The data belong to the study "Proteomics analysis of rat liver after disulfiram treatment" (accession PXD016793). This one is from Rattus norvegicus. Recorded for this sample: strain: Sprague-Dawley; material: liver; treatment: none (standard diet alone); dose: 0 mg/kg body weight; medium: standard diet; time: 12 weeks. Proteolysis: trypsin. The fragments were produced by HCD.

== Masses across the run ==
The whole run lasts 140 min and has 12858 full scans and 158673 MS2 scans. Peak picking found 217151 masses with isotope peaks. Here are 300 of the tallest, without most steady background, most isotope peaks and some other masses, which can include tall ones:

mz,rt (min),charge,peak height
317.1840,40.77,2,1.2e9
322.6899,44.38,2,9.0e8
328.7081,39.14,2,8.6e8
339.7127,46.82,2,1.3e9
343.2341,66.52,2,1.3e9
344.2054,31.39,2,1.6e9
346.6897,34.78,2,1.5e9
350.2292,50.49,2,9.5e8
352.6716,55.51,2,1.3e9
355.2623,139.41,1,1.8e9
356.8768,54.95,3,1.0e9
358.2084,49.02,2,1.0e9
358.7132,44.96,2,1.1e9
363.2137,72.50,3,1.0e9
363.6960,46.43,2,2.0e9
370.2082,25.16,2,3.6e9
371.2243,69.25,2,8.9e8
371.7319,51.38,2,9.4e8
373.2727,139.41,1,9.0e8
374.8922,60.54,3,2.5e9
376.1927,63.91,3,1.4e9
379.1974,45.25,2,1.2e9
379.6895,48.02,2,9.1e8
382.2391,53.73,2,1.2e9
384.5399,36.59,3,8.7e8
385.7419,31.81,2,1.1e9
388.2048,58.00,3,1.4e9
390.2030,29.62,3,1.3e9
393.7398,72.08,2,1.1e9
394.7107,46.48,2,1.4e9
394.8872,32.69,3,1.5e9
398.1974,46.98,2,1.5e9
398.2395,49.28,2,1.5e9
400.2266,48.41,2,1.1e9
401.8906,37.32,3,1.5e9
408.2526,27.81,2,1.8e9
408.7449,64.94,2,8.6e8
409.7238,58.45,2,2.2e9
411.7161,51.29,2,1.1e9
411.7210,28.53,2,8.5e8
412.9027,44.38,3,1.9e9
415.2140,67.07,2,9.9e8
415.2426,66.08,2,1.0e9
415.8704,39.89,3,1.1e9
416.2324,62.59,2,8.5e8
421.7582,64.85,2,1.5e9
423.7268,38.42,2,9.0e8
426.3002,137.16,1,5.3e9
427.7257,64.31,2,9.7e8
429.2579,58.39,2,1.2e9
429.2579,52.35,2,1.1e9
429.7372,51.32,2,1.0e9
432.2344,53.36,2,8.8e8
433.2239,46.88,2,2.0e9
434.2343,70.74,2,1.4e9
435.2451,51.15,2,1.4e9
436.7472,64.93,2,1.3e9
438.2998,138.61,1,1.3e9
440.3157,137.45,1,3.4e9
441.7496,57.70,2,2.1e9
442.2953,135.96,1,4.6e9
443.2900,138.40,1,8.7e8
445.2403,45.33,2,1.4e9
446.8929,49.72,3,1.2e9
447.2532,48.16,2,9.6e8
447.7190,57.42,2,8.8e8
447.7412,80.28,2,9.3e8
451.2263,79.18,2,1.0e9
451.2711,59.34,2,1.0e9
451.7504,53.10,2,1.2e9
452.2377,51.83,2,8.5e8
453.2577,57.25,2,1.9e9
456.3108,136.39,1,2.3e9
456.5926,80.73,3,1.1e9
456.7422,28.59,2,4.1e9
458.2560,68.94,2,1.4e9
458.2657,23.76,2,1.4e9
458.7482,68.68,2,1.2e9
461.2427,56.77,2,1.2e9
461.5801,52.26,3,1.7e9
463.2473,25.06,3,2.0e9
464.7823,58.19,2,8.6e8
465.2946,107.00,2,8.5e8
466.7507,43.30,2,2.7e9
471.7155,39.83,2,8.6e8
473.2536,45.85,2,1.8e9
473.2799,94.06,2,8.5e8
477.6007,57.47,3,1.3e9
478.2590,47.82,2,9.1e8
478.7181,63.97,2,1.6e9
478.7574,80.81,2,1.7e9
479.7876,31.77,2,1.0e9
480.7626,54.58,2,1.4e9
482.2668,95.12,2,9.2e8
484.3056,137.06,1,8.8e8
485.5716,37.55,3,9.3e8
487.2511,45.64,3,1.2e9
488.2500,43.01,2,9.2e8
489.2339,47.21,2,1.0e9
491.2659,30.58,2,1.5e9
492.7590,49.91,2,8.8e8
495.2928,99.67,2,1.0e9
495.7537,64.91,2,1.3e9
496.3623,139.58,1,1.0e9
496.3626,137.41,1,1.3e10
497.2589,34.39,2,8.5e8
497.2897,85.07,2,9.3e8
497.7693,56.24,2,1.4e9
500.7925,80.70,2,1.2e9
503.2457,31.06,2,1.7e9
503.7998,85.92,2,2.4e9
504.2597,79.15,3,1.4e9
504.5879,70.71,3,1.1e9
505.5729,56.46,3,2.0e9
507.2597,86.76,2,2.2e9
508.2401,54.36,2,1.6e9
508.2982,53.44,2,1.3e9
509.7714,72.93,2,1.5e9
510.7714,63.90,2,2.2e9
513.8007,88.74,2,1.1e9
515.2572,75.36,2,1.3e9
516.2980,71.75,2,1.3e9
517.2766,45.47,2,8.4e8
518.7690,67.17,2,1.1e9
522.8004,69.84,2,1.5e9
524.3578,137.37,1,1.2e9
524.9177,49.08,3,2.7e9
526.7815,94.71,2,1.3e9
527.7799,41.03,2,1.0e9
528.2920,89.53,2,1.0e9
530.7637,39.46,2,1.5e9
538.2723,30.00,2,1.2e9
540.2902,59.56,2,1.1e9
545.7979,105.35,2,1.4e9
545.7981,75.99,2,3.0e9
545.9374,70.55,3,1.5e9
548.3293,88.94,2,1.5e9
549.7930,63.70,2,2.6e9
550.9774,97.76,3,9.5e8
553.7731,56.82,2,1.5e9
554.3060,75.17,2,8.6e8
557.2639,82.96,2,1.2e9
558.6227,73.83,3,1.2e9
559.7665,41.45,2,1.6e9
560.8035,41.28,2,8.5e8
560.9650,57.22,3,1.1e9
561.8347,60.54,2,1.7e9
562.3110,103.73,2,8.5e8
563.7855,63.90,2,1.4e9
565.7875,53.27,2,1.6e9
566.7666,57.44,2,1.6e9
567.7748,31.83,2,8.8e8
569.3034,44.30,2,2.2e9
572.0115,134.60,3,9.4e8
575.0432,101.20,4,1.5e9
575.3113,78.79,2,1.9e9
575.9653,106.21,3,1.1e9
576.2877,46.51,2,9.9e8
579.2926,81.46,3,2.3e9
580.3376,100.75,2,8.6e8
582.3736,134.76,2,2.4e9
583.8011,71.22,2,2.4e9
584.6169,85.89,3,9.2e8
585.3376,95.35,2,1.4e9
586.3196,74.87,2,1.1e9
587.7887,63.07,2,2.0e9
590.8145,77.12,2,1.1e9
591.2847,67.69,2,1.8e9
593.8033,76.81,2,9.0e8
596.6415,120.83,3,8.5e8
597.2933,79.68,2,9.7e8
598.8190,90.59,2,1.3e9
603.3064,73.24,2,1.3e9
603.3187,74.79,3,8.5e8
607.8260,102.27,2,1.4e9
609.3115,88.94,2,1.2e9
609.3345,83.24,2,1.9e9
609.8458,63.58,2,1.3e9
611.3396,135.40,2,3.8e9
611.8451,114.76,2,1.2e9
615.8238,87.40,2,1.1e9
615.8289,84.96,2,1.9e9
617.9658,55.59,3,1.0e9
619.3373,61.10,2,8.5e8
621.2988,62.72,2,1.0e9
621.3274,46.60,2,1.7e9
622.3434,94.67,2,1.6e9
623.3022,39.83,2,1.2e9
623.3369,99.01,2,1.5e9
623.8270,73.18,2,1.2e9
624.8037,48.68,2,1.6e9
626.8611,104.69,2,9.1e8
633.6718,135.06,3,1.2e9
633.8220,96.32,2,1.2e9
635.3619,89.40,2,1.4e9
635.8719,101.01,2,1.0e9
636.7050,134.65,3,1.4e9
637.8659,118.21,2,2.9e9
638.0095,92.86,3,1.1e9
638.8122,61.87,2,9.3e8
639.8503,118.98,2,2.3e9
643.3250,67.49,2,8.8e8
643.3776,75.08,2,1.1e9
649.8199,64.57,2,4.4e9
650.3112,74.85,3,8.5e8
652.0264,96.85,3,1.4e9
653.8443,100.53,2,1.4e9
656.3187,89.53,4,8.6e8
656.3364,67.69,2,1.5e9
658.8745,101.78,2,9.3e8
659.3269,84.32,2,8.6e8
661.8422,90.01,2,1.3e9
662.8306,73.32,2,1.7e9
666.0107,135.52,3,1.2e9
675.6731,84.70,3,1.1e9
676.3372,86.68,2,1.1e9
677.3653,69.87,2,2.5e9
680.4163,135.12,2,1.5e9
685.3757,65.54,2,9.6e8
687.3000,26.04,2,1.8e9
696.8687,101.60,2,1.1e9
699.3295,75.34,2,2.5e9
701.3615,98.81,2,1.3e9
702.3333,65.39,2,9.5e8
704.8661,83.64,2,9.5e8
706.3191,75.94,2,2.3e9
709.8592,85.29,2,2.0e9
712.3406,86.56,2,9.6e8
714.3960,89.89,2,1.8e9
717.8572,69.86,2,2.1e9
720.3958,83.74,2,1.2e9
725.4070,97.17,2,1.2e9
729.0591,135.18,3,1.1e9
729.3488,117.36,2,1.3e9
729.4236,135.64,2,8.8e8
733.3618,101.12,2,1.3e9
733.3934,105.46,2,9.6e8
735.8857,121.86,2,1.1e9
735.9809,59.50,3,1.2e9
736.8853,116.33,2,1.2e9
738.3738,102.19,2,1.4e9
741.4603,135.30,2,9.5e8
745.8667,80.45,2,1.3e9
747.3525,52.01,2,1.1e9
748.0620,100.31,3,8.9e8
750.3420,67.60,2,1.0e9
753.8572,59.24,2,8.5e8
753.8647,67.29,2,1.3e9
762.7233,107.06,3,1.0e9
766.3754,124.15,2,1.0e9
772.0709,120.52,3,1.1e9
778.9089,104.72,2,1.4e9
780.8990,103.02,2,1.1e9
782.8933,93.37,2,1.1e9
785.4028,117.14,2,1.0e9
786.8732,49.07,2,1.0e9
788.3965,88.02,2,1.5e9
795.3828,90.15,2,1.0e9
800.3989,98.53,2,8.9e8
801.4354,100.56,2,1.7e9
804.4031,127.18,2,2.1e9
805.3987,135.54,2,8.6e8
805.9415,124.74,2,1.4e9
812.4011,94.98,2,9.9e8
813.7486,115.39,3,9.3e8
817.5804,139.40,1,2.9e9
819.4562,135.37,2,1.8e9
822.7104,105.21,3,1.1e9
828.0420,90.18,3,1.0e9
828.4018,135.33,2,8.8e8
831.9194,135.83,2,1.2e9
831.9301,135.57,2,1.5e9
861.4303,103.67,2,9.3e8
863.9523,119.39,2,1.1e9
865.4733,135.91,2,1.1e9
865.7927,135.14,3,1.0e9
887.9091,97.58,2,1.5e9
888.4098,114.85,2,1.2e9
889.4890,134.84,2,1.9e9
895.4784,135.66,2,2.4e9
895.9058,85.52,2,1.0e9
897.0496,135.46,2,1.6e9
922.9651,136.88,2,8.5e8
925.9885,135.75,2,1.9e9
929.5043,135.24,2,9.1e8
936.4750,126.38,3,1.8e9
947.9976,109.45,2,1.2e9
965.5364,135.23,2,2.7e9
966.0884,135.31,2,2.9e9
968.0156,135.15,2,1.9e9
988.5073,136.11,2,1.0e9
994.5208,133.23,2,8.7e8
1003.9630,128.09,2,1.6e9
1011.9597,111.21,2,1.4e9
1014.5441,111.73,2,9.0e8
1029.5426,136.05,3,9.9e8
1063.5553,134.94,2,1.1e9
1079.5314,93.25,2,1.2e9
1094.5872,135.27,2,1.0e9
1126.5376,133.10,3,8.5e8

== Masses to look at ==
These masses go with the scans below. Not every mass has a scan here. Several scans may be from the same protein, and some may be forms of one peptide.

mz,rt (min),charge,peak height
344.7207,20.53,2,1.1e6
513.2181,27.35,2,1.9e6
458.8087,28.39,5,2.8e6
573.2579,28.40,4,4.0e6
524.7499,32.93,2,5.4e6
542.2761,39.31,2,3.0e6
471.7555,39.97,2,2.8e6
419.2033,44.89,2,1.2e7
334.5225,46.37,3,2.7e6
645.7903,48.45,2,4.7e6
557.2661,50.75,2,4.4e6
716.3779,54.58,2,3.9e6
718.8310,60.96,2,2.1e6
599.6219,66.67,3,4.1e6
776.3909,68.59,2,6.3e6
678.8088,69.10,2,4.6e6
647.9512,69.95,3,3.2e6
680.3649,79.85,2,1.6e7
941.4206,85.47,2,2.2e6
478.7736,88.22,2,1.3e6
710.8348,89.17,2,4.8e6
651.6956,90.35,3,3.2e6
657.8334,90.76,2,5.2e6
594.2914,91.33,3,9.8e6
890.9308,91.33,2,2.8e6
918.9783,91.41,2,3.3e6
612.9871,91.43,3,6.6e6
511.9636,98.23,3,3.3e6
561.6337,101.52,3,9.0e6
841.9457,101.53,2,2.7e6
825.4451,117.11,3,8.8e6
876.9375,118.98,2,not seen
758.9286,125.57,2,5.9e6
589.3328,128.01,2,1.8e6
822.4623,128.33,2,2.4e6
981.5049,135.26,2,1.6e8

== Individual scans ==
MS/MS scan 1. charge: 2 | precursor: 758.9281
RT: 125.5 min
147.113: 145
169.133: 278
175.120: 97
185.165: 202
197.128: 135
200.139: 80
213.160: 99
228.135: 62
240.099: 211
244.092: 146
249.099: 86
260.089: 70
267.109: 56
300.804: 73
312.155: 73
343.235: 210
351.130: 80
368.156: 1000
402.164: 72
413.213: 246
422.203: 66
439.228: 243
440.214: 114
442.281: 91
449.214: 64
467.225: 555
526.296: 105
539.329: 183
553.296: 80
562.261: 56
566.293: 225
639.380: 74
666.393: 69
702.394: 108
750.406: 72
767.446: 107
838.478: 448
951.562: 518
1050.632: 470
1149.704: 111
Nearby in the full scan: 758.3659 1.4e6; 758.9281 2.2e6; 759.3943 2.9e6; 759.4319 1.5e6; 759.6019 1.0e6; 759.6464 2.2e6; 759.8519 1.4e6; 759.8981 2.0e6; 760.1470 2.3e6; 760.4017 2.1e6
Fragment matches:
- y1, 147.113
- y3, 413.213
- y4, 526.296
- y5, 639.380
- y6, 767.446
- y7, 838.478
- y8, 951.562
- y9, 1050.632
- y10, 1149.704
- b2, 240.099
- b3, 368.156
- b4, 467.225
- b5, 566.293
- b7, 750.406
- b3-NH3, 351.130
- b4-H2O, 449.214
- a4, 439.228
- internal-VI-CO, 185.165
- internal-QV-CO, 200.139
- internal-VI, 213.160
- internal-QV, 228.135
- internal-HE-H2O, 249.099
- internal-HE, 267.109
Peptide call: (pyro)-QQQVVIAQLLHEK (confidence 99%)
From: Fibrinogen-like protein 1 (Fgl1, Q5M8C6)

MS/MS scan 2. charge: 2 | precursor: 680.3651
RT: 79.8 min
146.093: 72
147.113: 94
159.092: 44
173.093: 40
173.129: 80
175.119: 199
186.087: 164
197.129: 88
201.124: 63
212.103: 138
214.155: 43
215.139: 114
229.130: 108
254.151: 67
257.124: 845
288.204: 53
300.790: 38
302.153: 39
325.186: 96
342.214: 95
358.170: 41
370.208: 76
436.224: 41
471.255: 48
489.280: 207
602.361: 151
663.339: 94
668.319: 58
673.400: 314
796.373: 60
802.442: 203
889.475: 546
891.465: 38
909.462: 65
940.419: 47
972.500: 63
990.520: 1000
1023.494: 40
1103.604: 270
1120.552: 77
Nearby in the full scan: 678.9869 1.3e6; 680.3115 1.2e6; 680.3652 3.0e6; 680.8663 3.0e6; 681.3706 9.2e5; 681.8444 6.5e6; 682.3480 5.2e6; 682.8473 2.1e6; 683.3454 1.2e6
Fragment matches:
- y1, 175.119
- y2, 288.204
- y4, 489.280
- y5, 602.361
- y6, 673.400
- y7, 802.442
- y8, 889.475
- y9, 990.520
- y10, 1103.604
- b3, 257.124
- b4, 370.208
- b5, 471.255
- a3, 229.130
- a4, 342.214
- internal-LS-CO, 173.129
- internal-GQ, 186.087
- internal-IT-H2O, 197.129
- internal-LS, 201.124
- internal-IT, 215.139
Peptide call: AGQITSEALSNIR (confidence 99%)
From: Bile salt export pump (Abcb11, O70127)

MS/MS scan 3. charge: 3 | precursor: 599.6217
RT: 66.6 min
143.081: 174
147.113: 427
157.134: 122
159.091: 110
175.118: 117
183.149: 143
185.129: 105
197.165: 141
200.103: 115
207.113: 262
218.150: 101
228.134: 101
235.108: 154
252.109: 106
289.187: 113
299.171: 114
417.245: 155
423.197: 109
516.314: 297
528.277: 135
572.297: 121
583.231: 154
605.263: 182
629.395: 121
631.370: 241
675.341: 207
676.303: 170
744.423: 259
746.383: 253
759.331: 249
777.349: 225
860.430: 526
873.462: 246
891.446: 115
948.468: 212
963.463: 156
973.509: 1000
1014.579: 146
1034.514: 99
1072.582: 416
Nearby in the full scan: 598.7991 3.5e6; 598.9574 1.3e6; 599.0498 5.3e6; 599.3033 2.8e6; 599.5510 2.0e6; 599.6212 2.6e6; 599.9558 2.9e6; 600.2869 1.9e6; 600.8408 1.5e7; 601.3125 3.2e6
Fragment matches:
- y1, 147.113
- y2, 218.150
- y3, 289.187
- y4, 417.245
- y5, 516.314
- y6, 629.395
- y7, 744.423
- y8, 873.462
- b5, 605.263
- b6, 676.303
- b7, 777.349
- b7-H2O, 759.331
- internal-VQA, 299.171
Peptide call: FGREDATM(ox)EDIVQAAK (confidence 99%)
From: Bile salt export pump (Abcb11, O70127)

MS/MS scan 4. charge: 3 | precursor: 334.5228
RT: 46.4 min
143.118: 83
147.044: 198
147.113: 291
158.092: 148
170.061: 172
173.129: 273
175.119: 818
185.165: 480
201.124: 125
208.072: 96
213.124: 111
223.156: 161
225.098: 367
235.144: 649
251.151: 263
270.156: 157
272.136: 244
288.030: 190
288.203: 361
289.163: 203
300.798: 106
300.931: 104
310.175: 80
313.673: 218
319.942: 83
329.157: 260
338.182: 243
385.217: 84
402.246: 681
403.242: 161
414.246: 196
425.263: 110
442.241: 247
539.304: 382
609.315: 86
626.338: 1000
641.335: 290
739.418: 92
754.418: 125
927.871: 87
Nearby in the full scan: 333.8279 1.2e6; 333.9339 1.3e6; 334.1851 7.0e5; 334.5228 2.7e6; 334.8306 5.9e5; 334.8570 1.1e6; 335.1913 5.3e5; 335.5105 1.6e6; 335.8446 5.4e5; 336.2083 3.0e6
Fragment matches:
- y1, 175.119
- y2, 289.163
- y3, 402.246
- y4, 539.304
- y4++, 270.156
- y5, 626.338
- y5++, 313.673
- y6, 739.418
- y1-NH3, 158.092
- y2-NH3, 272.136
- y3-NH3, 385.217
- y5-NH3, 609.315
- a2, 235.144
- internal-IS-CO, 173.129
- internal-IS, 201.124
- internal-HL-CO, 223.156
- internal-SH, 225.098
- internal-HL, 251.151
- internal-ISH, 338.182
Peptide call: YVISHLNR (confidence 99%)
From: Rho GTPase-activating protein 35 (Arhgap35, P81128)

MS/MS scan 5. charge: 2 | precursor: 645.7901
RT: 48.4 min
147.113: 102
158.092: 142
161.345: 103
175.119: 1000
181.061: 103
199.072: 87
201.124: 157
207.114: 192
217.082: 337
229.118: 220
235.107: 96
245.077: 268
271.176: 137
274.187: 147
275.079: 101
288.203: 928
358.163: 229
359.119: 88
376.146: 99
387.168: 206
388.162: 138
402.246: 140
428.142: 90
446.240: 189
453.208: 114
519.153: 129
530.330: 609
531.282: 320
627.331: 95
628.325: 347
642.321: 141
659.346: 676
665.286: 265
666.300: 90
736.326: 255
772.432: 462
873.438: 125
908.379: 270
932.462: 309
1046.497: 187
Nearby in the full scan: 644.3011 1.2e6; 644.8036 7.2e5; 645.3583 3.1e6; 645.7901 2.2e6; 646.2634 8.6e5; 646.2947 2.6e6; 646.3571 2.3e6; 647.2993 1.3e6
Fragment matches:
- y1, 175.119
- y2, 274.187
- y3, 402.246
- y5, 659.346
- y6, 772.432
- y7, 932.462
- y8, 1046.497
- b2, 245.077
- b3, 359.119
- b4, 519.153
- y1-NH3, 158.092
- y5-NH3, 642.321
- a2, 217.082
- internal-NC(cam), 275.079
- internal-NC(cam)L, 388.162
Peptide call: DENC(cam)LQEQVR (confidence 99%)
From: Fibrinogen-like protein 1 (Fgl1, Q5M8C6)

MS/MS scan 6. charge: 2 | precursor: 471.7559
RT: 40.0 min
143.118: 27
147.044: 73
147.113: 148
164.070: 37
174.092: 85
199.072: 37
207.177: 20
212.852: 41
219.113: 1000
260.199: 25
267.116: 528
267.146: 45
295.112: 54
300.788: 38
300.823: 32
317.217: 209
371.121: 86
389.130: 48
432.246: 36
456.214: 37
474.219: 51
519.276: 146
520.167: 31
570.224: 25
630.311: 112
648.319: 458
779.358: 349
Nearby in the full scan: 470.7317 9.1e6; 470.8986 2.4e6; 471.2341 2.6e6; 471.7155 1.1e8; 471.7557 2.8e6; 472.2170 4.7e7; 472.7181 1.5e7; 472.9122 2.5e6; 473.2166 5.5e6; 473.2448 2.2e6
Fragment matches: nothing assigned
Peptide call: no reliable match
Seems to contain ions of: YMESDGIK, 2+, precursor 471.72. Ions: y1 147.113, y2 260.199, b2 295.112, y3 317.217, y4 432.246, y5 519.276, y6 648.319, y7 779.358

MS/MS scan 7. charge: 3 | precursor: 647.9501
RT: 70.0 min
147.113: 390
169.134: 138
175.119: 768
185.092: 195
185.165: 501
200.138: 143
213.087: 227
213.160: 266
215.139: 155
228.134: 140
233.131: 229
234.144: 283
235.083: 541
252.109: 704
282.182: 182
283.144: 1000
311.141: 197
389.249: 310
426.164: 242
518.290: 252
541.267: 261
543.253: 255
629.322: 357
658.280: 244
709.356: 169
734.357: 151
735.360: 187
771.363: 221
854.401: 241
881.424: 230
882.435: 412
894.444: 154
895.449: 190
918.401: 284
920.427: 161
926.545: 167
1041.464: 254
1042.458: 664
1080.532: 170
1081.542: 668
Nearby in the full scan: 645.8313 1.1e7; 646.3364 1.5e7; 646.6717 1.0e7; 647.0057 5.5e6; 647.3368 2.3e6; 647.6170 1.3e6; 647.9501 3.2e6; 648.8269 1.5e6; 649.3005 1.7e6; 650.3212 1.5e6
Fragment matches:
- y1, 147.113
- y2, 234.144
- y5, 543.253
- y6, 658.280
- y7, 771.363
- y8, 918.401
- b2, 311.141
- b3, 426.164
- y8-CH4SO, 854.401
- a2, 283.144
Peptide call: FYDPDQGTVM(ox)IDGHDSK isolated at M+1 (confidence 99%)
From: Bile salt export pump (Abcb11, O70127)

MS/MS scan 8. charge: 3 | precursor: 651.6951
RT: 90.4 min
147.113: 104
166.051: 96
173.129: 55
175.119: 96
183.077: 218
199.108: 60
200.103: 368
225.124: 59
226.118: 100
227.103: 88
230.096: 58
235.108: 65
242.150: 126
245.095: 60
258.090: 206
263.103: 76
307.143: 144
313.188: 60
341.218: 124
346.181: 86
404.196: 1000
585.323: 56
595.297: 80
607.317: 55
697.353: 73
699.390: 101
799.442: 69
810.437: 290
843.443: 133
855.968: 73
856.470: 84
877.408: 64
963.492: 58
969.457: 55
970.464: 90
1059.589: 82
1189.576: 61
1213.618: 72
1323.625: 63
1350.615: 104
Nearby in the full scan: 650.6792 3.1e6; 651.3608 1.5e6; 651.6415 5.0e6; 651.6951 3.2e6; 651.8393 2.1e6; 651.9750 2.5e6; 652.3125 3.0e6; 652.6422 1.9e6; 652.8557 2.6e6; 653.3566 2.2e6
Fragment matches:
- y1, 147.113
- y12++, 699.390
- y15++, 855.968
- b2, 242.150
- b3, 313.188
- b2-NH3, 225.124
- y15++ 13C, 856.470
Peptide call: IQAEISAHELTLEELKK isolated at M+1 (confidence 70%) or other (confidence 30%)
From: Utrophin (Utrn, G3V7L1), if the peptide is right

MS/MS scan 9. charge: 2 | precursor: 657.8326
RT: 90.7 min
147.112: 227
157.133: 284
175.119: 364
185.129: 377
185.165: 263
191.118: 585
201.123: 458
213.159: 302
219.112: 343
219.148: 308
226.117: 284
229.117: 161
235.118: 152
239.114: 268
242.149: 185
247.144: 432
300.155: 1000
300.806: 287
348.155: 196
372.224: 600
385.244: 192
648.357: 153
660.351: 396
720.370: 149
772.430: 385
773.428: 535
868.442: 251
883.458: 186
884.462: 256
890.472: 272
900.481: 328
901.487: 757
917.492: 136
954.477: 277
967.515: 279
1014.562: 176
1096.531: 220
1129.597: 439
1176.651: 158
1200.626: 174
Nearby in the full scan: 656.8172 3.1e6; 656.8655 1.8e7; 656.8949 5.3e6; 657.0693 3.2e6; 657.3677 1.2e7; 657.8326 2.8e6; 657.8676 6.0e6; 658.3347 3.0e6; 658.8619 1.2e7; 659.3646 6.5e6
Fragment matches:
- y1, 147.112
- y7, 868.442
- y8, 967.515
- b2, 219.112
- b3, 348.155
- a2, 191.118
Peptide call: AFEVELQTSYK (confidence 90%)
From: Bile salt export pump (Abcb11, O70127)

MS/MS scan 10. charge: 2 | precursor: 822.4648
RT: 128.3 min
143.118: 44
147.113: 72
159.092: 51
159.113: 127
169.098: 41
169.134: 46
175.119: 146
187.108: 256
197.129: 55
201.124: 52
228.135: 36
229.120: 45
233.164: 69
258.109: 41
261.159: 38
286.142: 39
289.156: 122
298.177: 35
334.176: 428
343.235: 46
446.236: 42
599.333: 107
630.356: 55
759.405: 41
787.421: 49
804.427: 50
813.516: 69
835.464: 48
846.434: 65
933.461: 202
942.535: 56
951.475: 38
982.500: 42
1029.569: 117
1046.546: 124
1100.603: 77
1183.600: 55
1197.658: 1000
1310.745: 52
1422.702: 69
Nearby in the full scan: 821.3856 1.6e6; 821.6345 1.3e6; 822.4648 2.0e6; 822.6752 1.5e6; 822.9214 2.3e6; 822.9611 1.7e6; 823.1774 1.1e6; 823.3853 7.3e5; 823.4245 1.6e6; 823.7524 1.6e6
Fragment matches:
- y1, 175.119
- y8, 942.535
- y9, 1029.569
- y10, 1100.603
- y11, 1197.658
- y11++, 599.333
- y12, 1310.745
- b2, 187.108
- b3, 334.176
- b2-H2O, 169.098
- a2, 159.113
- internal-NI, 228.135
- internal-FL-CO, 233.164
- internal-FL, 261.159
Peptide call: SVFLPASEANNILLR (confidence 90%)
From: Vitamin K-dependent protein Z (Proz_predicted, A6IWJ9)

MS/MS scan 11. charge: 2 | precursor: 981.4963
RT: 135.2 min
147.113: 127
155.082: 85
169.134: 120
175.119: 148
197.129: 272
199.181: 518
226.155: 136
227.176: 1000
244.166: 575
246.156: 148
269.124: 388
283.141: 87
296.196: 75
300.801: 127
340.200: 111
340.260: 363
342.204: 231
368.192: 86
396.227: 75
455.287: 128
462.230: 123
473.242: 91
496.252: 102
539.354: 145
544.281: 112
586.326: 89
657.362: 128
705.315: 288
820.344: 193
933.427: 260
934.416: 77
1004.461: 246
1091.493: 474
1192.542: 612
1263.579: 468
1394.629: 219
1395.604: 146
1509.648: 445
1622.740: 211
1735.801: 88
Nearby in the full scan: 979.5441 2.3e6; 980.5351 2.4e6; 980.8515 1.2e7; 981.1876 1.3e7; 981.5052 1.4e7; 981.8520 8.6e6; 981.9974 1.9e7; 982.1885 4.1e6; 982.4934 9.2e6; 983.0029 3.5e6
Fragment matches:
- y1, 175.119
- y2, 246.156
- y4, 462.230
- y6, 705.315
- y7, 820.344
- y8, 933.427
- y9, 1004.461
- y10, 1091.493
- y11, 1192.542
- y12, 1263.579
- y13, 1394.629
- y14, 1509.648
- y15, 1622.740
- y16, 1735.801
- b2, 227.176
- b3, 340.260
- a2, 199.181
- internal-LLD, 342.204
- internal-LLLD, 455.287
- internal-LLDM, 473.242
Peptide call: ILLLDMATSALDNESEAR (confidence 99%)
From: Bile salt export pump (Abcb11, O70127)

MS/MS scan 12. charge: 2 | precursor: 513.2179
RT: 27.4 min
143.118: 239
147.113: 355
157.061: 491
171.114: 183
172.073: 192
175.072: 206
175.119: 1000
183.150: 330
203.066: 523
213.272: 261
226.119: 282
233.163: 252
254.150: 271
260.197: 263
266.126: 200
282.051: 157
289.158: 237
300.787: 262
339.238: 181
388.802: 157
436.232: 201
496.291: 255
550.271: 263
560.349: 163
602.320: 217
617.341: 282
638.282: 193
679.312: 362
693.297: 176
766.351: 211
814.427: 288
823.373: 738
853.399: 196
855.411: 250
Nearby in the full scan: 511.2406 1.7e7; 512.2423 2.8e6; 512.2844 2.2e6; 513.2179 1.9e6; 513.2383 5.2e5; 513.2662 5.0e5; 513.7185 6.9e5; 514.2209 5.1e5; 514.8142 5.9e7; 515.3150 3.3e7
Fragment matches:
- y1, 175.119
- y2, 289.158
- y3, 436.232
- y4, 550.271
- y5, 679.312
- y6, 766.351
- y7, 823.373
- b2, 203.066
- a2, 175.072
Peptide call: SDGSENFNR (confidence 99%)
From: Fibrinogen-like protein 1 (Fgl1, Q5M8C6)

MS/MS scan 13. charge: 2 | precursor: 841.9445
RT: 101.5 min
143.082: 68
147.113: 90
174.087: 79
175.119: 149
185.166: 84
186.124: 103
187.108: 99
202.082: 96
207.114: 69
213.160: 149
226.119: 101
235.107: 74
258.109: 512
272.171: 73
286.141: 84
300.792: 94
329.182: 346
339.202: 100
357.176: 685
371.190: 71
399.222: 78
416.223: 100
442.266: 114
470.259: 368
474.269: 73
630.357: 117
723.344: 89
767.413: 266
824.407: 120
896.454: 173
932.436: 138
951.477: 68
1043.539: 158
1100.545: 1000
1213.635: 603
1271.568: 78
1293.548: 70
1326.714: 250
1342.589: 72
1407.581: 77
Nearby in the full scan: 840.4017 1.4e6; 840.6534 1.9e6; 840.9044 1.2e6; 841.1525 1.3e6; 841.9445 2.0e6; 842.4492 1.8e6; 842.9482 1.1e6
Fragment matches:
- y1, 175.119
- y4, 474.269
- y6, 630.357
- y7, 767.413
- y8, 896.454
- y9, 1043.539
- y10, 1100.545
- y11, 1213.635
- y12, 1326.714
- b2, 143.082
- b3, 258.109
- b4, 357.176
- b5, 470.259
- a4, 329.182
- a5, 442.266
- internal-VI-CO, 185.166
- internal-VI, 213.160
- internal-ADV, 286.141
- internal-ADVI, 399.222
Peptide call: AADVIIGFEHGVAVER (confidence 99%)
From: Bile salt export pump (Abcb11, O70127)

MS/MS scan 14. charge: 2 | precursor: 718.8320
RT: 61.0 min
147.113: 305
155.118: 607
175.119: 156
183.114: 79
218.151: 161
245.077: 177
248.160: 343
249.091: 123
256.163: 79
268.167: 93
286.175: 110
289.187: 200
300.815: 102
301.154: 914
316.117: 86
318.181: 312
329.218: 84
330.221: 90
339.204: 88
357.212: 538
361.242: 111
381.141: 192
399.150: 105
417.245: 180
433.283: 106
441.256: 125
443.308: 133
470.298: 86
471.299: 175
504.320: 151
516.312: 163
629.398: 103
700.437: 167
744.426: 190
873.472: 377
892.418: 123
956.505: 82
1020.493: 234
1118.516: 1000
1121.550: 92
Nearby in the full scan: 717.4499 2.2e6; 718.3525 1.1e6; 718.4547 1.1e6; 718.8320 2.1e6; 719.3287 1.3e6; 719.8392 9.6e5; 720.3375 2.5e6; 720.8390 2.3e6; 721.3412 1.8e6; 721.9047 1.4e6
Relative to scan 3, the neutral mass is about 360.19 Da lighter. Shared peaks include that scan's y1, y2, y3, y4, y5, y6, y7 and y8. Shifted by that mass: scan 3's b5 to 245.077 (b2 here), b6 to 316.117 (b3 here).
Fragment matches:
- y1, 147.113
- y2, 218.151
- y3, 289.187
- y4, 417.245
- y5, 516.312
- y6, 629.398
- y7, 744.426
- y8, 873.472
- y9, 1020.493
- y10, 1121.550
- b2, 245.077
- b3, 316.117
- y9-CH4SO, 956.505
- b4-H2O, 399.150
Peptide call: EDATM(ox)EDIVQAAK (confidence 99%)
From: Bile salt export pump (Abcb11, O70127)

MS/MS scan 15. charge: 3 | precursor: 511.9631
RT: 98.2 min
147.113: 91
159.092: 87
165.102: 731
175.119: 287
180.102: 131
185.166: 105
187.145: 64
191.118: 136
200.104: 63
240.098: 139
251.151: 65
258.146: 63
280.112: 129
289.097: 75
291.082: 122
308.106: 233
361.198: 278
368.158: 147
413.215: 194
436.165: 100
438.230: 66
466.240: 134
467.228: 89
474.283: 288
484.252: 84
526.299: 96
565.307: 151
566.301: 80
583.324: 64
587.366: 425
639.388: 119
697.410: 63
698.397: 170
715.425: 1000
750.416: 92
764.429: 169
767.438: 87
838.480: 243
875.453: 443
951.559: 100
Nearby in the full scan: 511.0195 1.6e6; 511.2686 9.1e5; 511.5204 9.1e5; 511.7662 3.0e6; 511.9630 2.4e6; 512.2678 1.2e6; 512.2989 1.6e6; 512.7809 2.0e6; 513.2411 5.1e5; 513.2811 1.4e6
Against scan 1, this peptide measures about 17.03 Da heavier. Recurring here: that scan's y1, y3, y4, y5, y7 and y8. Shifted by that mass: scan 1's b4 to 484.252, b5 to 583.324, b7 to 767.438.
Fragment matches:
- y1, 147.113
- y3, 413.215
- y4, 526.299
- y5, 639.388
- y7, 838.480
- y8, 951.559
- b4, 484.252
- b5, 583.324
- b7, 767.438
- y2-H2O, 258.146
- b2-NH3, 240.098
- b3-NH3, 368.158
- b4-H2O, 466.240
- b4-NH3, 467.228
- b5-H2O, 565.307
- b5-NH3, 566.301
- b7-NH3, 750.416
Peptide call: QQQVVIAQLLHEK (confidence 99%)
From: Fibrinogen-like protein 1 (Fgl1, Q5M8C6)
Likely interfering peptide: FC(cam)QLLWR, 2+, precursor 511.77. Ions: y1 175.119, b2 308.106, y2 361.198, b3 436.165, y3 474.283, y4 587.366, y5 715.425, y6 875.453

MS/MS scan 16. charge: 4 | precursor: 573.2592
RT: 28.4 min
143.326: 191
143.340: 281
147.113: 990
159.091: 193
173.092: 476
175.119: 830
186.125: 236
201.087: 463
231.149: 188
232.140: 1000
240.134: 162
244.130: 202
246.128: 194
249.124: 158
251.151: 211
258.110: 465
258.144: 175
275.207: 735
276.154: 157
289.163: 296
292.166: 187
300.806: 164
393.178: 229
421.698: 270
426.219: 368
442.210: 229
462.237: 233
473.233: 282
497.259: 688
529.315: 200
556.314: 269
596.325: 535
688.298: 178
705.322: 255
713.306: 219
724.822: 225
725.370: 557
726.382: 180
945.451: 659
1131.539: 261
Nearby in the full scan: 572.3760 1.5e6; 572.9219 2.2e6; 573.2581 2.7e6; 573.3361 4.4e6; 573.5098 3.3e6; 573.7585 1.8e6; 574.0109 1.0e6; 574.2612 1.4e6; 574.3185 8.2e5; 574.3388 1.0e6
Fragment matches:
- y1, 147.113
- y2, 275.207
- y13++, 724.822
- b4, 462.237
- b6, 705.322
- b7++, 421.698
- y4-NH3++, 244.130
- b6-NH3, 688.298
Peptide call: KFGEENHAFESDGSHNNDKK (confidence 90%)
From: Bile salt export pump (Abcb11, O70127)

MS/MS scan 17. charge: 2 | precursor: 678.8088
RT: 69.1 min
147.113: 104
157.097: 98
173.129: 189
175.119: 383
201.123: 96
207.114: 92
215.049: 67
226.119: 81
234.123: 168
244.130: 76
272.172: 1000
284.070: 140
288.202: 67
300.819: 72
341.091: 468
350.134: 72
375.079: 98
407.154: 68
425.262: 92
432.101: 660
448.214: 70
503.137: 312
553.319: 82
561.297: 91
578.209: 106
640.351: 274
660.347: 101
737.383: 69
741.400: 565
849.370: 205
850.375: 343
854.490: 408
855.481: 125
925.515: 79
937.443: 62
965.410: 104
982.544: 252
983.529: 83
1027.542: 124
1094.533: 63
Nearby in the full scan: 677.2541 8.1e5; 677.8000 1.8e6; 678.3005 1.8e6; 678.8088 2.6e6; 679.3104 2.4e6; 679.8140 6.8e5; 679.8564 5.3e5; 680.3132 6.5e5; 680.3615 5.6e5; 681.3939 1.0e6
Fragment matches:
- y1, 175.119
- y2, 288.202
- y3, 425.262
- y4, 553.319
- y5, 640.351
- y6, 741.400
- y7, 854.490
- y8, 925.515
- y9, 982.544
- b2, 215.049
- b3, 375.079
- b4, 432.101
- b5, 503.137
Peptide call: C(pyrocam)AC(cam)GALTSQHIR (confidence 75%) or other (confidence 25%)
From: Vitamin K-dependent protein Z (Proz_predicted, A6IWJ9), if the peptide is right

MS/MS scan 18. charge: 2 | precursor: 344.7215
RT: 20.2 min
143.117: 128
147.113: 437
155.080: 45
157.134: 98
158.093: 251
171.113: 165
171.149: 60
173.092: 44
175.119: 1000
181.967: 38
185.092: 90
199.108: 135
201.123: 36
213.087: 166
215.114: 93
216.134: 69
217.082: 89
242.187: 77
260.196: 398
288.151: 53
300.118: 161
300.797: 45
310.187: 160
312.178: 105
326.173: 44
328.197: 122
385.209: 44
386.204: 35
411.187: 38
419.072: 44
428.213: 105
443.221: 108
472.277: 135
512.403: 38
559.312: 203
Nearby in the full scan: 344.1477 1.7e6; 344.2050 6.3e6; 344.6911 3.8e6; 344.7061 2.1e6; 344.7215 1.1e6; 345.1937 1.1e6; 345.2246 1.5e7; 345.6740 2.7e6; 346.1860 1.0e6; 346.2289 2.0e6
Fragment matches: nothing assigned
Peptide call: unknown

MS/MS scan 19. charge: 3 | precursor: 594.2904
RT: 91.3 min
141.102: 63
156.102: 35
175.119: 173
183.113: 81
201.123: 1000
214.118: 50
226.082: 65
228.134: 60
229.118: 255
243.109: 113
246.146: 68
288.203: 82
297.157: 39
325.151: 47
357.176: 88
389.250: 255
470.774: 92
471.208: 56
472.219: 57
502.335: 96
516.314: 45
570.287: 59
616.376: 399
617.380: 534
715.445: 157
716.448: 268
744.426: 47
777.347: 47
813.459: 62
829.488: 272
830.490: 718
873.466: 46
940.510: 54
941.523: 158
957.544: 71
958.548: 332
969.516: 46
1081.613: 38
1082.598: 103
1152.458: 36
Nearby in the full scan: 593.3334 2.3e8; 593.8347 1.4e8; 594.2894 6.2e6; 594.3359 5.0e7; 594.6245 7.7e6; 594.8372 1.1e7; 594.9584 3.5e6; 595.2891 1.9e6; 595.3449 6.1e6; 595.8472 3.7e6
Relative to scan 3, the neutral mass is about 15.99 Da lighter. Shared peaks include that scan's b7, y5, y7 and y8.
Fragment matches:
- y5, 516.314
- y7, 744.426
- y8, 873.466
- b7, 777.347
- b10, 1152.458
- y2-NH3, 201.123
Peptide call: FGREDATMEDIVQAAK (confidence 90%)
From: Bile salt export pump (Abcb11, O70127)
Likely interfering peptide: DLQNVNITLR, 2+, precursor 593.33. Ions: y1 175.119, b2 229.118, y2 288.203, b3 357.176, y3 389.250, y4 502.335, b5 570.287, y5 616.376, y6 715.445, y7 829.488, y8 957.544

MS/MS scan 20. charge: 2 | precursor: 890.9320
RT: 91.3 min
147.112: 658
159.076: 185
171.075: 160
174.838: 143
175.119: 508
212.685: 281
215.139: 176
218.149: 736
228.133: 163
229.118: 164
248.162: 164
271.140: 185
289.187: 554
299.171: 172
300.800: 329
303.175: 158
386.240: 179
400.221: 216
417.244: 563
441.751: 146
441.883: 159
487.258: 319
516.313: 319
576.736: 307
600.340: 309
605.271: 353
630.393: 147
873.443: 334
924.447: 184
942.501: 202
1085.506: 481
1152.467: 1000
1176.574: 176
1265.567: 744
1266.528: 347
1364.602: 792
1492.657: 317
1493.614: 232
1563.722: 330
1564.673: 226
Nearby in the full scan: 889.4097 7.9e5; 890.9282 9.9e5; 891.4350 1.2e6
Relative to scan 3, the neutral mass is about 15.99 Da lighter. The peaks in common include that scan's b5, y1, y2, y3, y4 and y5.
Fragment matches:
- y1, 147.112
- y2, 218.149
- y3, 289.187
- y4, 417.244
- y5, 516.313
- y11, 1176.574
- b5, 605.271
- b10, 1152.467
- b10++, 576.736
- b11, 1265.567
- b12, 1364.602
- b13, 1492.657
- b14, 1563.722
- y4-NH3, 400.221
- internal-VQ, 228.133
- internal-DI, 229.118
- internal-QAA, 271.140
- internal-VQA, 299.171
Peptide call: FGREDATMEDIVQAAK (confidence 90%)
From: Bile salt export pump (Abcb11, O70127)

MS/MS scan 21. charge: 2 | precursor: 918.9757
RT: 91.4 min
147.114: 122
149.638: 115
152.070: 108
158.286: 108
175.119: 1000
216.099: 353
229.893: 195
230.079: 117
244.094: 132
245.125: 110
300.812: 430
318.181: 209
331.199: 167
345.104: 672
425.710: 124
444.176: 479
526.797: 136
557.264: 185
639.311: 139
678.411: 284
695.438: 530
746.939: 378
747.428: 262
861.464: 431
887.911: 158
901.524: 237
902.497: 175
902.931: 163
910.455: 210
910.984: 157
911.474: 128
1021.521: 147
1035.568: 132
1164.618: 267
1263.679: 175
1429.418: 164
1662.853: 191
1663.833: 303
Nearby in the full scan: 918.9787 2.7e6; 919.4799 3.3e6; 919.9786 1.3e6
Fragment matches:
- y1, 175.119
- y6, 695.438
- y9++, 526.797
- y13++, 746.939
- y15++, 861.464
- b2, 230.079
- b3, 345.104
- b4, 444.176
- b5, 557.264
- b15, 1662.853
- y6-NH3, 678.411
- y9-NH3, 1035.568
- y10-NH3, 1164.618
- y11-NH3, 1263.679
- b6-NH3, 639.311
- prec-NH3++, 910.455
Peptide call: DNDVLVEEVEPAPVRR (confidence 95%)
From: Bile salt export pump (Abcb11, O70127)

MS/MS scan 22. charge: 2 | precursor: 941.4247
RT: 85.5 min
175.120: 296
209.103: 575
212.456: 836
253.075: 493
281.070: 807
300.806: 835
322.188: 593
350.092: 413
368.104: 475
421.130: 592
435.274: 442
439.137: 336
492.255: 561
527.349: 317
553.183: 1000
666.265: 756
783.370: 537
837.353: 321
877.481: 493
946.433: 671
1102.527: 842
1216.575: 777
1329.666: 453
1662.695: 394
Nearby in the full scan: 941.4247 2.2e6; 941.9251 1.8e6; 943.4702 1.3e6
Fragment matches:
- y1, 175.120
- y4, 492.255
- y6, 783.370
- y7, 946.433
- y9, 1102.527
- y10, 1216.575
- y11, 1329.666
- b2, 281.070
- b3, 368.104
- b4, 439.137
- b5, 553.183
- b6, 666.265
- b3-H2O, 350.092
- b4-H2O, 421.130
- a2, 253.075
Peptide call: C(pyrocam)HSANLNGVYYQGPYR (confidence 75%) or other (confidence 25%)
From: Fibrinogen-like protein 1 (Fgl1, Q5M8C6), if the peptide is right

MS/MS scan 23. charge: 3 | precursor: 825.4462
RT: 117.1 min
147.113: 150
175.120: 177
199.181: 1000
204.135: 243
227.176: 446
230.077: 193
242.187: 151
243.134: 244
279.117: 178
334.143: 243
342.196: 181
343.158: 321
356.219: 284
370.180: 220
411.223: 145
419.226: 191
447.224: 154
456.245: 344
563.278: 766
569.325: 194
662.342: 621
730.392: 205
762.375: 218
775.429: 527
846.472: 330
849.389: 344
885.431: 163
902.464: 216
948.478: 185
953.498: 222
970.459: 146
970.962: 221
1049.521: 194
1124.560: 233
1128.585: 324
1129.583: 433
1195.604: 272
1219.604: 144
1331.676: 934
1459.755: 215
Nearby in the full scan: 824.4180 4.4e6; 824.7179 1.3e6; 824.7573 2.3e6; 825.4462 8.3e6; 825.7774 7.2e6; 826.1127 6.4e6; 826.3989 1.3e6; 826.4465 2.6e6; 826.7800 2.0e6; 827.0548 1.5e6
Fragment matches:
- y1, 147.113
- y2, 204.135
- y5, 419.226
- y7, 563.278
- y8, 662.342
- y9, 775.429
- y10, 846.472
- y15, 1331.676
- y16, 1459.755
- y16++, 730.392
- y20++, 953.498
- y23++, 1124.560
- b2, 227.176
- b3, 342.196
- b4, 456.245
- b5, 569.325
- b8, 902.464
- b8-NH3, 885.431
- a2, 199.181
- internal-DN, 230.077
- internal-IK, 242.187
- internal-SM(ox)V, 334.143
- internal-LDN, 343.158
- internal-LSM(ox)V, 447.224
Peptide call: ILDNLSM(ox)VIKPGETTALVGSSGAGK (confidence 99%)
From: Bile salt export pump (Abcb11, O70127)

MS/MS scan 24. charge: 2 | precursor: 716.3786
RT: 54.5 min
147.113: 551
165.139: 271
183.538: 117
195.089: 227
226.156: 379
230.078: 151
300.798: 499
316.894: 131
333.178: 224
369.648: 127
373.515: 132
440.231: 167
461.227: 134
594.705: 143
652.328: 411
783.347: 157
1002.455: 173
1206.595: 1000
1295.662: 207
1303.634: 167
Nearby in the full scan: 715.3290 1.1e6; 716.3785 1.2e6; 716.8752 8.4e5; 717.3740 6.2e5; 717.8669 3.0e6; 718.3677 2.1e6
Fragment matches:
- y1, 147.113
- y3, 333.178
- y7, 783.347
- y11, 1206.595
- y12, 1303.634
- y12++, 652.328
- b2, 226.156
Peptide call: KPPINVYSEAGEK (confidence 90%)
From: Bile salt export pump (Abcb11, O70127)

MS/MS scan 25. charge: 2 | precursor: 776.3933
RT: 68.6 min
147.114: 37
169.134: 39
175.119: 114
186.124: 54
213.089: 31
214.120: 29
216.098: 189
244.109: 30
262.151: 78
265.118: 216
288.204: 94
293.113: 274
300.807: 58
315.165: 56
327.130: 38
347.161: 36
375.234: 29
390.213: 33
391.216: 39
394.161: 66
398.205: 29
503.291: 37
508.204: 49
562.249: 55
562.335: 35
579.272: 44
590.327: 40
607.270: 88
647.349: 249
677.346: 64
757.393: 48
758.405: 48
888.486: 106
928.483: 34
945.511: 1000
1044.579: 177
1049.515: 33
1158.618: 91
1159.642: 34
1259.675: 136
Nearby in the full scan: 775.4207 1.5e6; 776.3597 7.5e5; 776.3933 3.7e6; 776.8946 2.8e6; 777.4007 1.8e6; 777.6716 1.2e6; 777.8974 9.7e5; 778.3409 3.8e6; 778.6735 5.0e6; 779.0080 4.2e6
Fragment matches:
- y1, 175.119
- y2, 262.151
- y3, 375.234
- y4, 503.291
- y5, 590.327
- y6, 647.349
- y8, 888.486
- y9, 945.511
- y10, 1044.579
- y11, 1158.618
- y12, 1259.675
- b2, 293.113
- b3, 394.161
- b4, 508.204
- b5, 607.270
- y7-H2O, 757.393
- y9-NH3, 928.483
- a2, 265.118
- internal-NV-CO, 186.124
- internal-NV, 214.120
- internal-TN, 216.098
- internal-TNV, 315.165
Peptide call: YETNVGIQGSQLSR (confidence 99%)
From: Bile salt export pump (Abcb11, O70127)

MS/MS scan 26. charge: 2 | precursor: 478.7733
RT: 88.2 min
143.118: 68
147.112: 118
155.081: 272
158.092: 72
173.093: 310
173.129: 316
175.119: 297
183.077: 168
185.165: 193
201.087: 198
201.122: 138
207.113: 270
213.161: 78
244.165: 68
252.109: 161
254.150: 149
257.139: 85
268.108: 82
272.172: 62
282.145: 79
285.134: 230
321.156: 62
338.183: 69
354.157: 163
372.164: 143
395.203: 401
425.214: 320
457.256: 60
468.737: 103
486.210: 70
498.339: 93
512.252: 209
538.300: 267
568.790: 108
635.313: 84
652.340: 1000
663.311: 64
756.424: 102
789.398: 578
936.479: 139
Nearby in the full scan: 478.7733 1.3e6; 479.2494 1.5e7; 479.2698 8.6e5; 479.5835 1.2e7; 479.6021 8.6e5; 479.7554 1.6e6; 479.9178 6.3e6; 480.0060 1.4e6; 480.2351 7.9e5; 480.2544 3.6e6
Fragment matches:
- y1, 175.119
- y2, 272.172
- y4, 498.339
- y6, 756.424
- b2, 201.122
- y1-NH3, 158.092
- a2, 173.129
Peptide call: SLEEIIPR (confidence 90%)
From: Utrophin (Utrn, G3V7L1)
Likely interfering peptide: EAVLSFHNISYR, 3+, precursor 479.25. Ions: b2 201.087, y2 338.183, y3 425.214, y4 538.300, y5 652.340, y6 789.398

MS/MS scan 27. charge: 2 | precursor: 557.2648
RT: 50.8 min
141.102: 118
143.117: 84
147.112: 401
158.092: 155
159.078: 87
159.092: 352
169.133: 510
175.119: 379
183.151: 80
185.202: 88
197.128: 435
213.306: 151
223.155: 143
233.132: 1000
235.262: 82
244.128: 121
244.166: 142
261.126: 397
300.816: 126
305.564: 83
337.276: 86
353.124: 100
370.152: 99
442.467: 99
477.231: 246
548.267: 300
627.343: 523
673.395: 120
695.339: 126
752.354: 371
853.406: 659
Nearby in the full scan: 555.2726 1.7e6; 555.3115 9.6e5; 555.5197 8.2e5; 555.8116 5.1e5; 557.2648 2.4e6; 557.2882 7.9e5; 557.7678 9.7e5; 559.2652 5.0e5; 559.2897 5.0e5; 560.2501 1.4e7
Fragment matches:
- y1, 147.112
- y4, 477.231
- y5, 548.267
- y6, 695.339
- y7, 752.354
- y8, 853.406
- b2, 261.126
- y2-H2O, 244.128
- b2-CH4SO, 197.128
- a2, 233.132
- internal-TG, 159.078
Peptide call: M(ox)LTGFASQDK (confidence 99%)
From: Bile salt export pump (Abcb11, O70127)

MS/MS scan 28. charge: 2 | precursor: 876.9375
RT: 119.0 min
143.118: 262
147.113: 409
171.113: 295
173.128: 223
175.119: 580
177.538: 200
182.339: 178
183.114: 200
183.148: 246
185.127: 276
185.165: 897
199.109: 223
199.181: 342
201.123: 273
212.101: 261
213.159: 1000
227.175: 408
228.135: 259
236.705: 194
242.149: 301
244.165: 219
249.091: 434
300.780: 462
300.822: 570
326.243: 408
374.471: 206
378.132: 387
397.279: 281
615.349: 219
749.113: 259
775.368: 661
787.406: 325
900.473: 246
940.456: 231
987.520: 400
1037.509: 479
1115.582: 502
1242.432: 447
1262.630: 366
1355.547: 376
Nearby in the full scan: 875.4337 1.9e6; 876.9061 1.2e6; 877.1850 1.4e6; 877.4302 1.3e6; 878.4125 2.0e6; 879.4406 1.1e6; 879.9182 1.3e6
Fragment matches:
- y1, 175.119
- y5, 615.349
- y7, 787.406
- y8, 900.473
- y9, 987.520
- y10, 1115.582
- y11, 1262.630
- b2, 249.091
- b3, 378.132
Peptide call: M(ox)TELFQSLGDLNNVR (confidence 99%)
From: Utrophin (Utrn, G3V7L1)

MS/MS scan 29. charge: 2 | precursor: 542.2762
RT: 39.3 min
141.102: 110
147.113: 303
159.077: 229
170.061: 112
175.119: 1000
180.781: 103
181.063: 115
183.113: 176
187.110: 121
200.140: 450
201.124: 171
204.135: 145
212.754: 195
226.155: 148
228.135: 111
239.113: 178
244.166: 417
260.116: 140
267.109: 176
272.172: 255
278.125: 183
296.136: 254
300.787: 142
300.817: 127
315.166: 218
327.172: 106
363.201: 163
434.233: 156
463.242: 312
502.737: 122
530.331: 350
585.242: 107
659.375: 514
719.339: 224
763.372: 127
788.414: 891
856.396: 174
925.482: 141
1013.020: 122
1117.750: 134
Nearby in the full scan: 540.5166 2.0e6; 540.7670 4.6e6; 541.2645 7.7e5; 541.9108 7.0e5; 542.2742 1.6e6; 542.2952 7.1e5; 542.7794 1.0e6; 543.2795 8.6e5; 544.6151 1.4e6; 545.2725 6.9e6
Fragment matches:
- y1, 175.119
- y4, 530.331
- y5, 659.375
- y6, 788.414
- y7, 925.482
- y7++, 463.242
- b2, 159.077
- b3, 296.136
- b3-H2O, 278.125
- internal-TH, 239.113
- internal-HE, 267.109
Peptide call: GTHEELLER (confidence 99%)
From: Bile salt export pump (Abcb11, O70127)

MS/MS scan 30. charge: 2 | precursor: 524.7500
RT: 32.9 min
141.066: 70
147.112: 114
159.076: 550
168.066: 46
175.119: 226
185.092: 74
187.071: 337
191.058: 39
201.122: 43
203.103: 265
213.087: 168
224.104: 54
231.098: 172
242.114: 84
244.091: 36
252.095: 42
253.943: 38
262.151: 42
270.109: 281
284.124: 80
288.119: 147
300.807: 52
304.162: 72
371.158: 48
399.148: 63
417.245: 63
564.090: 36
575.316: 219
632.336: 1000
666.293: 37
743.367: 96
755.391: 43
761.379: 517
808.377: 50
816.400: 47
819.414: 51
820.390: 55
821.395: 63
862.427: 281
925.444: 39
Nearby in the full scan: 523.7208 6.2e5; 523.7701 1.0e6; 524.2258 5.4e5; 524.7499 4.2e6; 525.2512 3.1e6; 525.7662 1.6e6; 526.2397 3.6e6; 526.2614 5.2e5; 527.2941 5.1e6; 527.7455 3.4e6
Fragment matches:
- y1, 175.119
- y2, 304.162
- y3, 417.245
- y5, 575.316
- y6, 632.336
- y7, 761.379
- y8, 862.427
- b2, 187.071
- b3, 288.119
- y7-H2O, 743.367
- b3-H2O, 270.109
- b4-H2O, 399.148
- a2, 159.076
- internal-TE-CO, 203.103
- internal-TE-H2O, 213.087
- internal-TE, 231.098
- internal-EGG, 244.091
Peptide call: DATEGGTLER (confidence 99%)
From: Bile salt export pump (Abcb11, O70127)

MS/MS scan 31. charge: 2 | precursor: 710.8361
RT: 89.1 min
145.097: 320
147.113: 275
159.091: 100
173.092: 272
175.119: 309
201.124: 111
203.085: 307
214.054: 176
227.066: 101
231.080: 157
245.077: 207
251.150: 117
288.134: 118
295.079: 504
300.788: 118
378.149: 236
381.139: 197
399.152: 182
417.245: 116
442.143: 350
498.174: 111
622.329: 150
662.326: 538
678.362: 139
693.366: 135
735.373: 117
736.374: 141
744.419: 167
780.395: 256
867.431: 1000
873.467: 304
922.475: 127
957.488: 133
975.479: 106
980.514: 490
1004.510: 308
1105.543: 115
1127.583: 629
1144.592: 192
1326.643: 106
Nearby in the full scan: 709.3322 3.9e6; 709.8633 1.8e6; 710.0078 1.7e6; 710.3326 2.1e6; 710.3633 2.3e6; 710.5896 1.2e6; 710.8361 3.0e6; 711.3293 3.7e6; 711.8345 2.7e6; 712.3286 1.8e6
Relative to scan 14, the neutral mass is about 15.99 Da lighter. The peaks in common include that scan's b2, y1, y4, y7 and y8. Shifted by that mass: that scan's y9 to 1004.510.
Fragment matches:
- y1, 147.113
- y4, 417.245
- y7, 744.419
- y8, 873.467
- y9, 1004.510
- b2, 245.077
- y2-NH3, 201.124
- b2-H2O, 227.066
- b4-H2O, 399.152
Peptide call: EDATMEDIVQAAK (confidence 99%)
From: Bile salt export pump (Abcb11, O70127)
Likely interfering peptide: M(ox)M(ox)FLSSATAFQR, 2+, precursor 711.33. Ions: y1 175.119, b2 295.079, b3 442.143, y5 622.329, y6 693.366, y7 780.395, y8 867.431, y9 980.514, y10 1127.583

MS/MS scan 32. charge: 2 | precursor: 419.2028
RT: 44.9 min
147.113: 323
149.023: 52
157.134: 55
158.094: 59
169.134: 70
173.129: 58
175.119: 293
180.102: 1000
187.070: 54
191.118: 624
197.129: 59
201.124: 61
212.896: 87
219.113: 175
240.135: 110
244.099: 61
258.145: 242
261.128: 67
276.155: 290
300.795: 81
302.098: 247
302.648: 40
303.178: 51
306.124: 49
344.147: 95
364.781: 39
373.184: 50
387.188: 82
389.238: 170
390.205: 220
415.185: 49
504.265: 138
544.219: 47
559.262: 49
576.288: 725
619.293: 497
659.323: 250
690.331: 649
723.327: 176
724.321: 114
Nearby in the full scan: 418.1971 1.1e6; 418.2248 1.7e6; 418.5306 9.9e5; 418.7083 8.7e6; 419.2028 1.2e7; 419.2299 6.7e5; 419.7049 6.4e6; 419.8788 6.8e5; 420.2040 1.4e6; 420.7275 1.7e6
Fragment matches:
- y1, 147.113
- y2, 276.155
- y3, 389.238
- y4, 504.265
- y5, 619.293
- y6, 690.331
- b2, 219.113
- y2-H2O, 258.145
- a2, 191.118
- internal-AD, 187.070
- internal-ADD, 302.098
- internal-DDI, 344.147
- internal-ADDI, 415.185
Peptide call: FADDIEK (confidence 99%)
From: Bile salt export pump (Abcb11, O70127)

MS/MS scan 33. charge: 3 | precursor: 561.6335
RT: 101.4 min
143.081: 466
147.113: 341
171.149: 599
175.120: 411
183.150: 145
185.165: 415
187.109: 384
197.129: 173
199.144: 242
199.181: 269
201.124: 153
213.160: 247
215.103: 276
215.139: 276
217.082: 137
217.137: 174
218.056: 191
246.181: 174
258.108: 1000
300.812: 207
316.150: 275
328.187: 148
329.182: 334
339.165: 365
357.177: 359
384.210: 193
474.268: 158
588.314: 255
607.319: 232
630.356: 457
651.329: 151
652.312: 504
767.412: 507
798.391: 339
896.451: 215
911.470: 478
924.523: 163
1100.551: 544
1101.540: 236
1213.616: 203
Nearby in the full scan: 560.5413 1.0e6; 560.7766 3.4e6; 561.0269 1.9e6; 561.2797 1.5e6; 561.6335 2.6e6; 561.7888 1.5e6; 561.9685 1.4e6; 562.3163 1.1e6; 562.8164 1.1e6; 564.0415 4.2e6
The same neutral mass as scan 13, in a different charge state and at about the same time. Recurring here: scan 13's b4, y1, y4, y6, y7, y8, y10 and y11.
Fragment matches:
- y1, 175.120
- y4, 474.268
- y6, 630.356
- y7, 767.412
- y7++, 384.210
- y8, 896.451
- y10, 1100.551
- y11, 1213.616
- y11++, 607.319
- b2, 143.081
- b3, 258.108
- b4, 357.177
- b4-H2O, 339.165
- a4, 329.182
- internal-VI-CO, 185.165
- internal-DV-CO, 187.109
- internal-VI, 213.160
- internal-DV, 215.103
- internal-DVI, 328.187
Peptide call: AADVIIGFEHGVAVER (confidence 99%)
From: Bile salt export pump (Abcb11, O70127)

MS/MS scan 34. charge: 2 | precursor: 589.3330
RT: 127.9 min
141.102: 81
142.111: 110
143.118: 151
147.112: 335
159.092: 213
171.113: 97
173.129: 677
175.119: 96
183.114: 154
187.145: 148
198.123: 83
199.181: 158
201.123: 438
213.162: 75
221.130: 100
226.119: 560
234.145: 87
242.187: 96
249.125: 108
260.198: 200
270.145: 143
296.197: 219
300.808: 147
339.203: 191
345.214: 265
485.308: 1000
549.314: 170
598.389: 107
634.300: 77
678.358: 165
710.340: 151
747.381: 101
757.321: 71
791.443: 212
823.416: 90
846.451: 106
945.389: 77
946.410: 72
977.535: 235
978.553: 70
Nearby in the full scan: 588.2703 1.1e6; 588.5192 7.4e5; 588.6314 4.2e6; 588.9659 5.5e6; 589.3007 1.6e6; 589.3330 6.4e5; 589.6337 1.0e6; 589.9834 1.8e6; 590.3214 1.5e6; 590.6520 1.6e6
Fragment matches:
- y1, 175.119
- y5, 549.314
- y6, 678.358
- y7, 791.443
- y9, 977.535
- b2, 201.123
- b2-H2O, 183.114
- b3-H2O, 270.145
- a2, 173.129
Peptide call: SLSVLEGLGFR (confidence 99%)
From: Trafficking protein particle complex subunit 6A (Trappc6a, D4A3S0)

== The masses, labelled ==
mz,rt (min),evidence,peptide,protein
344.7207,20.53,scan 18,unlabelled,-
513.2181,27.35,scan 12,SDGSENFNR,Fgl1
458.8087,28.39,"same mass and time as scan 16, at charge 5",KFGEENHAFESDGSHNNDKK,Abcb11
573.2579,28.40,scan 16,KFGEENHAFESDGSHNNDKK,Abcb11
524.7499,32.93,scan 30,DATEGGTLER,Abcb11
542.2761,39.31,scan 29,GTHEELLER,Abcb11
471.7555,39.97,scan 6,unlabelled,-
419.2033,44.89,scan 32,FADDIEK,Abcb11
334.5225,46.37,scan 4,YVISHLNR,Arhgap35
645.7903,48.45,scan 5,DENC(cam)LQEQVR,Fgl1
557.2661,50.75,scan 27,M(ox)LTGFASQDK,Abcb11
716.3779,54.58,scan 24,KPPINVYSEAGEK,Abcb11
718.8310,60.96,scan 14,EDATM(ox)EDIVQAAK,Abcb11
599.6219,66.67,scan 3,FGREDATM(ox)EDIVQAAK,Abcb11
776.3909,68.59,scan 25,YETNVGIQGSQLSR,Abcb11
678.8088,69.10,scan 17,C(pyrocam)AC(cam)GALTSQHIR (uncertain),"Vitamin K-dependent protein Z (A6IWJ9), if the peptide is right"
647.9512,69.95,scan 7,FYDPDQGTVM(ox)IDGHDSK isolated at M+1,Abcb11
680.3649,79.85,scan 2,AGQITSEALSNIR,Abcb11
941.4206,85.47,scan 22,C(pyrocam)HSANLNGVYYQGPYR (uncertain),"Fgl1, if the peptide is right"
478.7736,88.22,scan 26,SLEEIIPR,Utrn
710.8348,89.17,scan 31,EDATMEDIVQAAK,Abcb11
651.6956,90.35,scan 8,IQAEISAHELTLEELKK isolated at M+1 (uncertain),"Utrn, if the peptide is right"
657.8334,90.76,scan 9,AFEVELQTSYK,Abcb11
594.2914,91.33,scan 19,FGREDATMEDIVQAAK,Abcb11
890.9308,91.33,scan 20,FGREDATMEDIVQAAK,Abcb11
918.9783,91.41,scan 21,DNDVLVEEVEPAPVRR,Abcb11
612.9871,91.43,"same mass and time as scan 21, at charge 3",DNDVLVEEVEPAPVRR,Abcb11
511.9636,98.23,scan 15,QQQVVIAQLLHEK,Fgl1
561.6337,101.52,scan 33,AADVIIGFEHGVAVER,Abcb11
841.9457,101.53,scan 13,AADVIIGFEHGVAVER,Abcb11
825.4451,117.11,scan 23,ILDNLSM(ox)VIKPGETTALVGSSGAGK,Abcb11
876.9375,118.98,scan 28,M(ox)TELFQSLGDLNNVR,Utrn
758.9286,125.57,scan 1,(pyro)-QQQVVIAQLLHEK,Fgl1
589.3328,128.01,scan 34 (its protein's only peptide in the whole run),SLSVLEGLGFR,Trappc6a (rests on one peptide)
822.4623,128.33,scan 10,SVFLPASEANNILLR,Vitamin K-dependent protein Z (A6IWJ9)
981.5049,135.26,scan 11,ILLLDMATSALDNESEAR,Abcb11

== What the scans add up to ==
- Scans 1, 5, 12 and 15: 3 peptides of Fibrinogen-like protein 1 (Fgl1, Q5M8C6). These scans cover residues 25-34, 48-60 and 129-137 of its 314 residues. Scan 22 may belong here too.
- Scans 2, 3, 7, 9, 11, 13, 14, 16, 19, 20, 21, 23, 24, 25, 27, 29, 30, 31, 32 and 33: 16 peptides of Bile salt export pump (Abcb11, O70127). These scans cover residues 12-31, 202-208, 437-461, 518-533, 579-596, 622-646, 673-682, 728-743, 921-930, 936-948, 962-972, 1058-1070, 1129-1145 and 1208-1221 of its 1321 residues.
- Scans 26 and 28: 2 peptides of Utrophin (Utrn, G3V7L1). These scans cover residues 1010-1017 and 2832-2846 of its 3419 residues. Scan 8 may belong here too.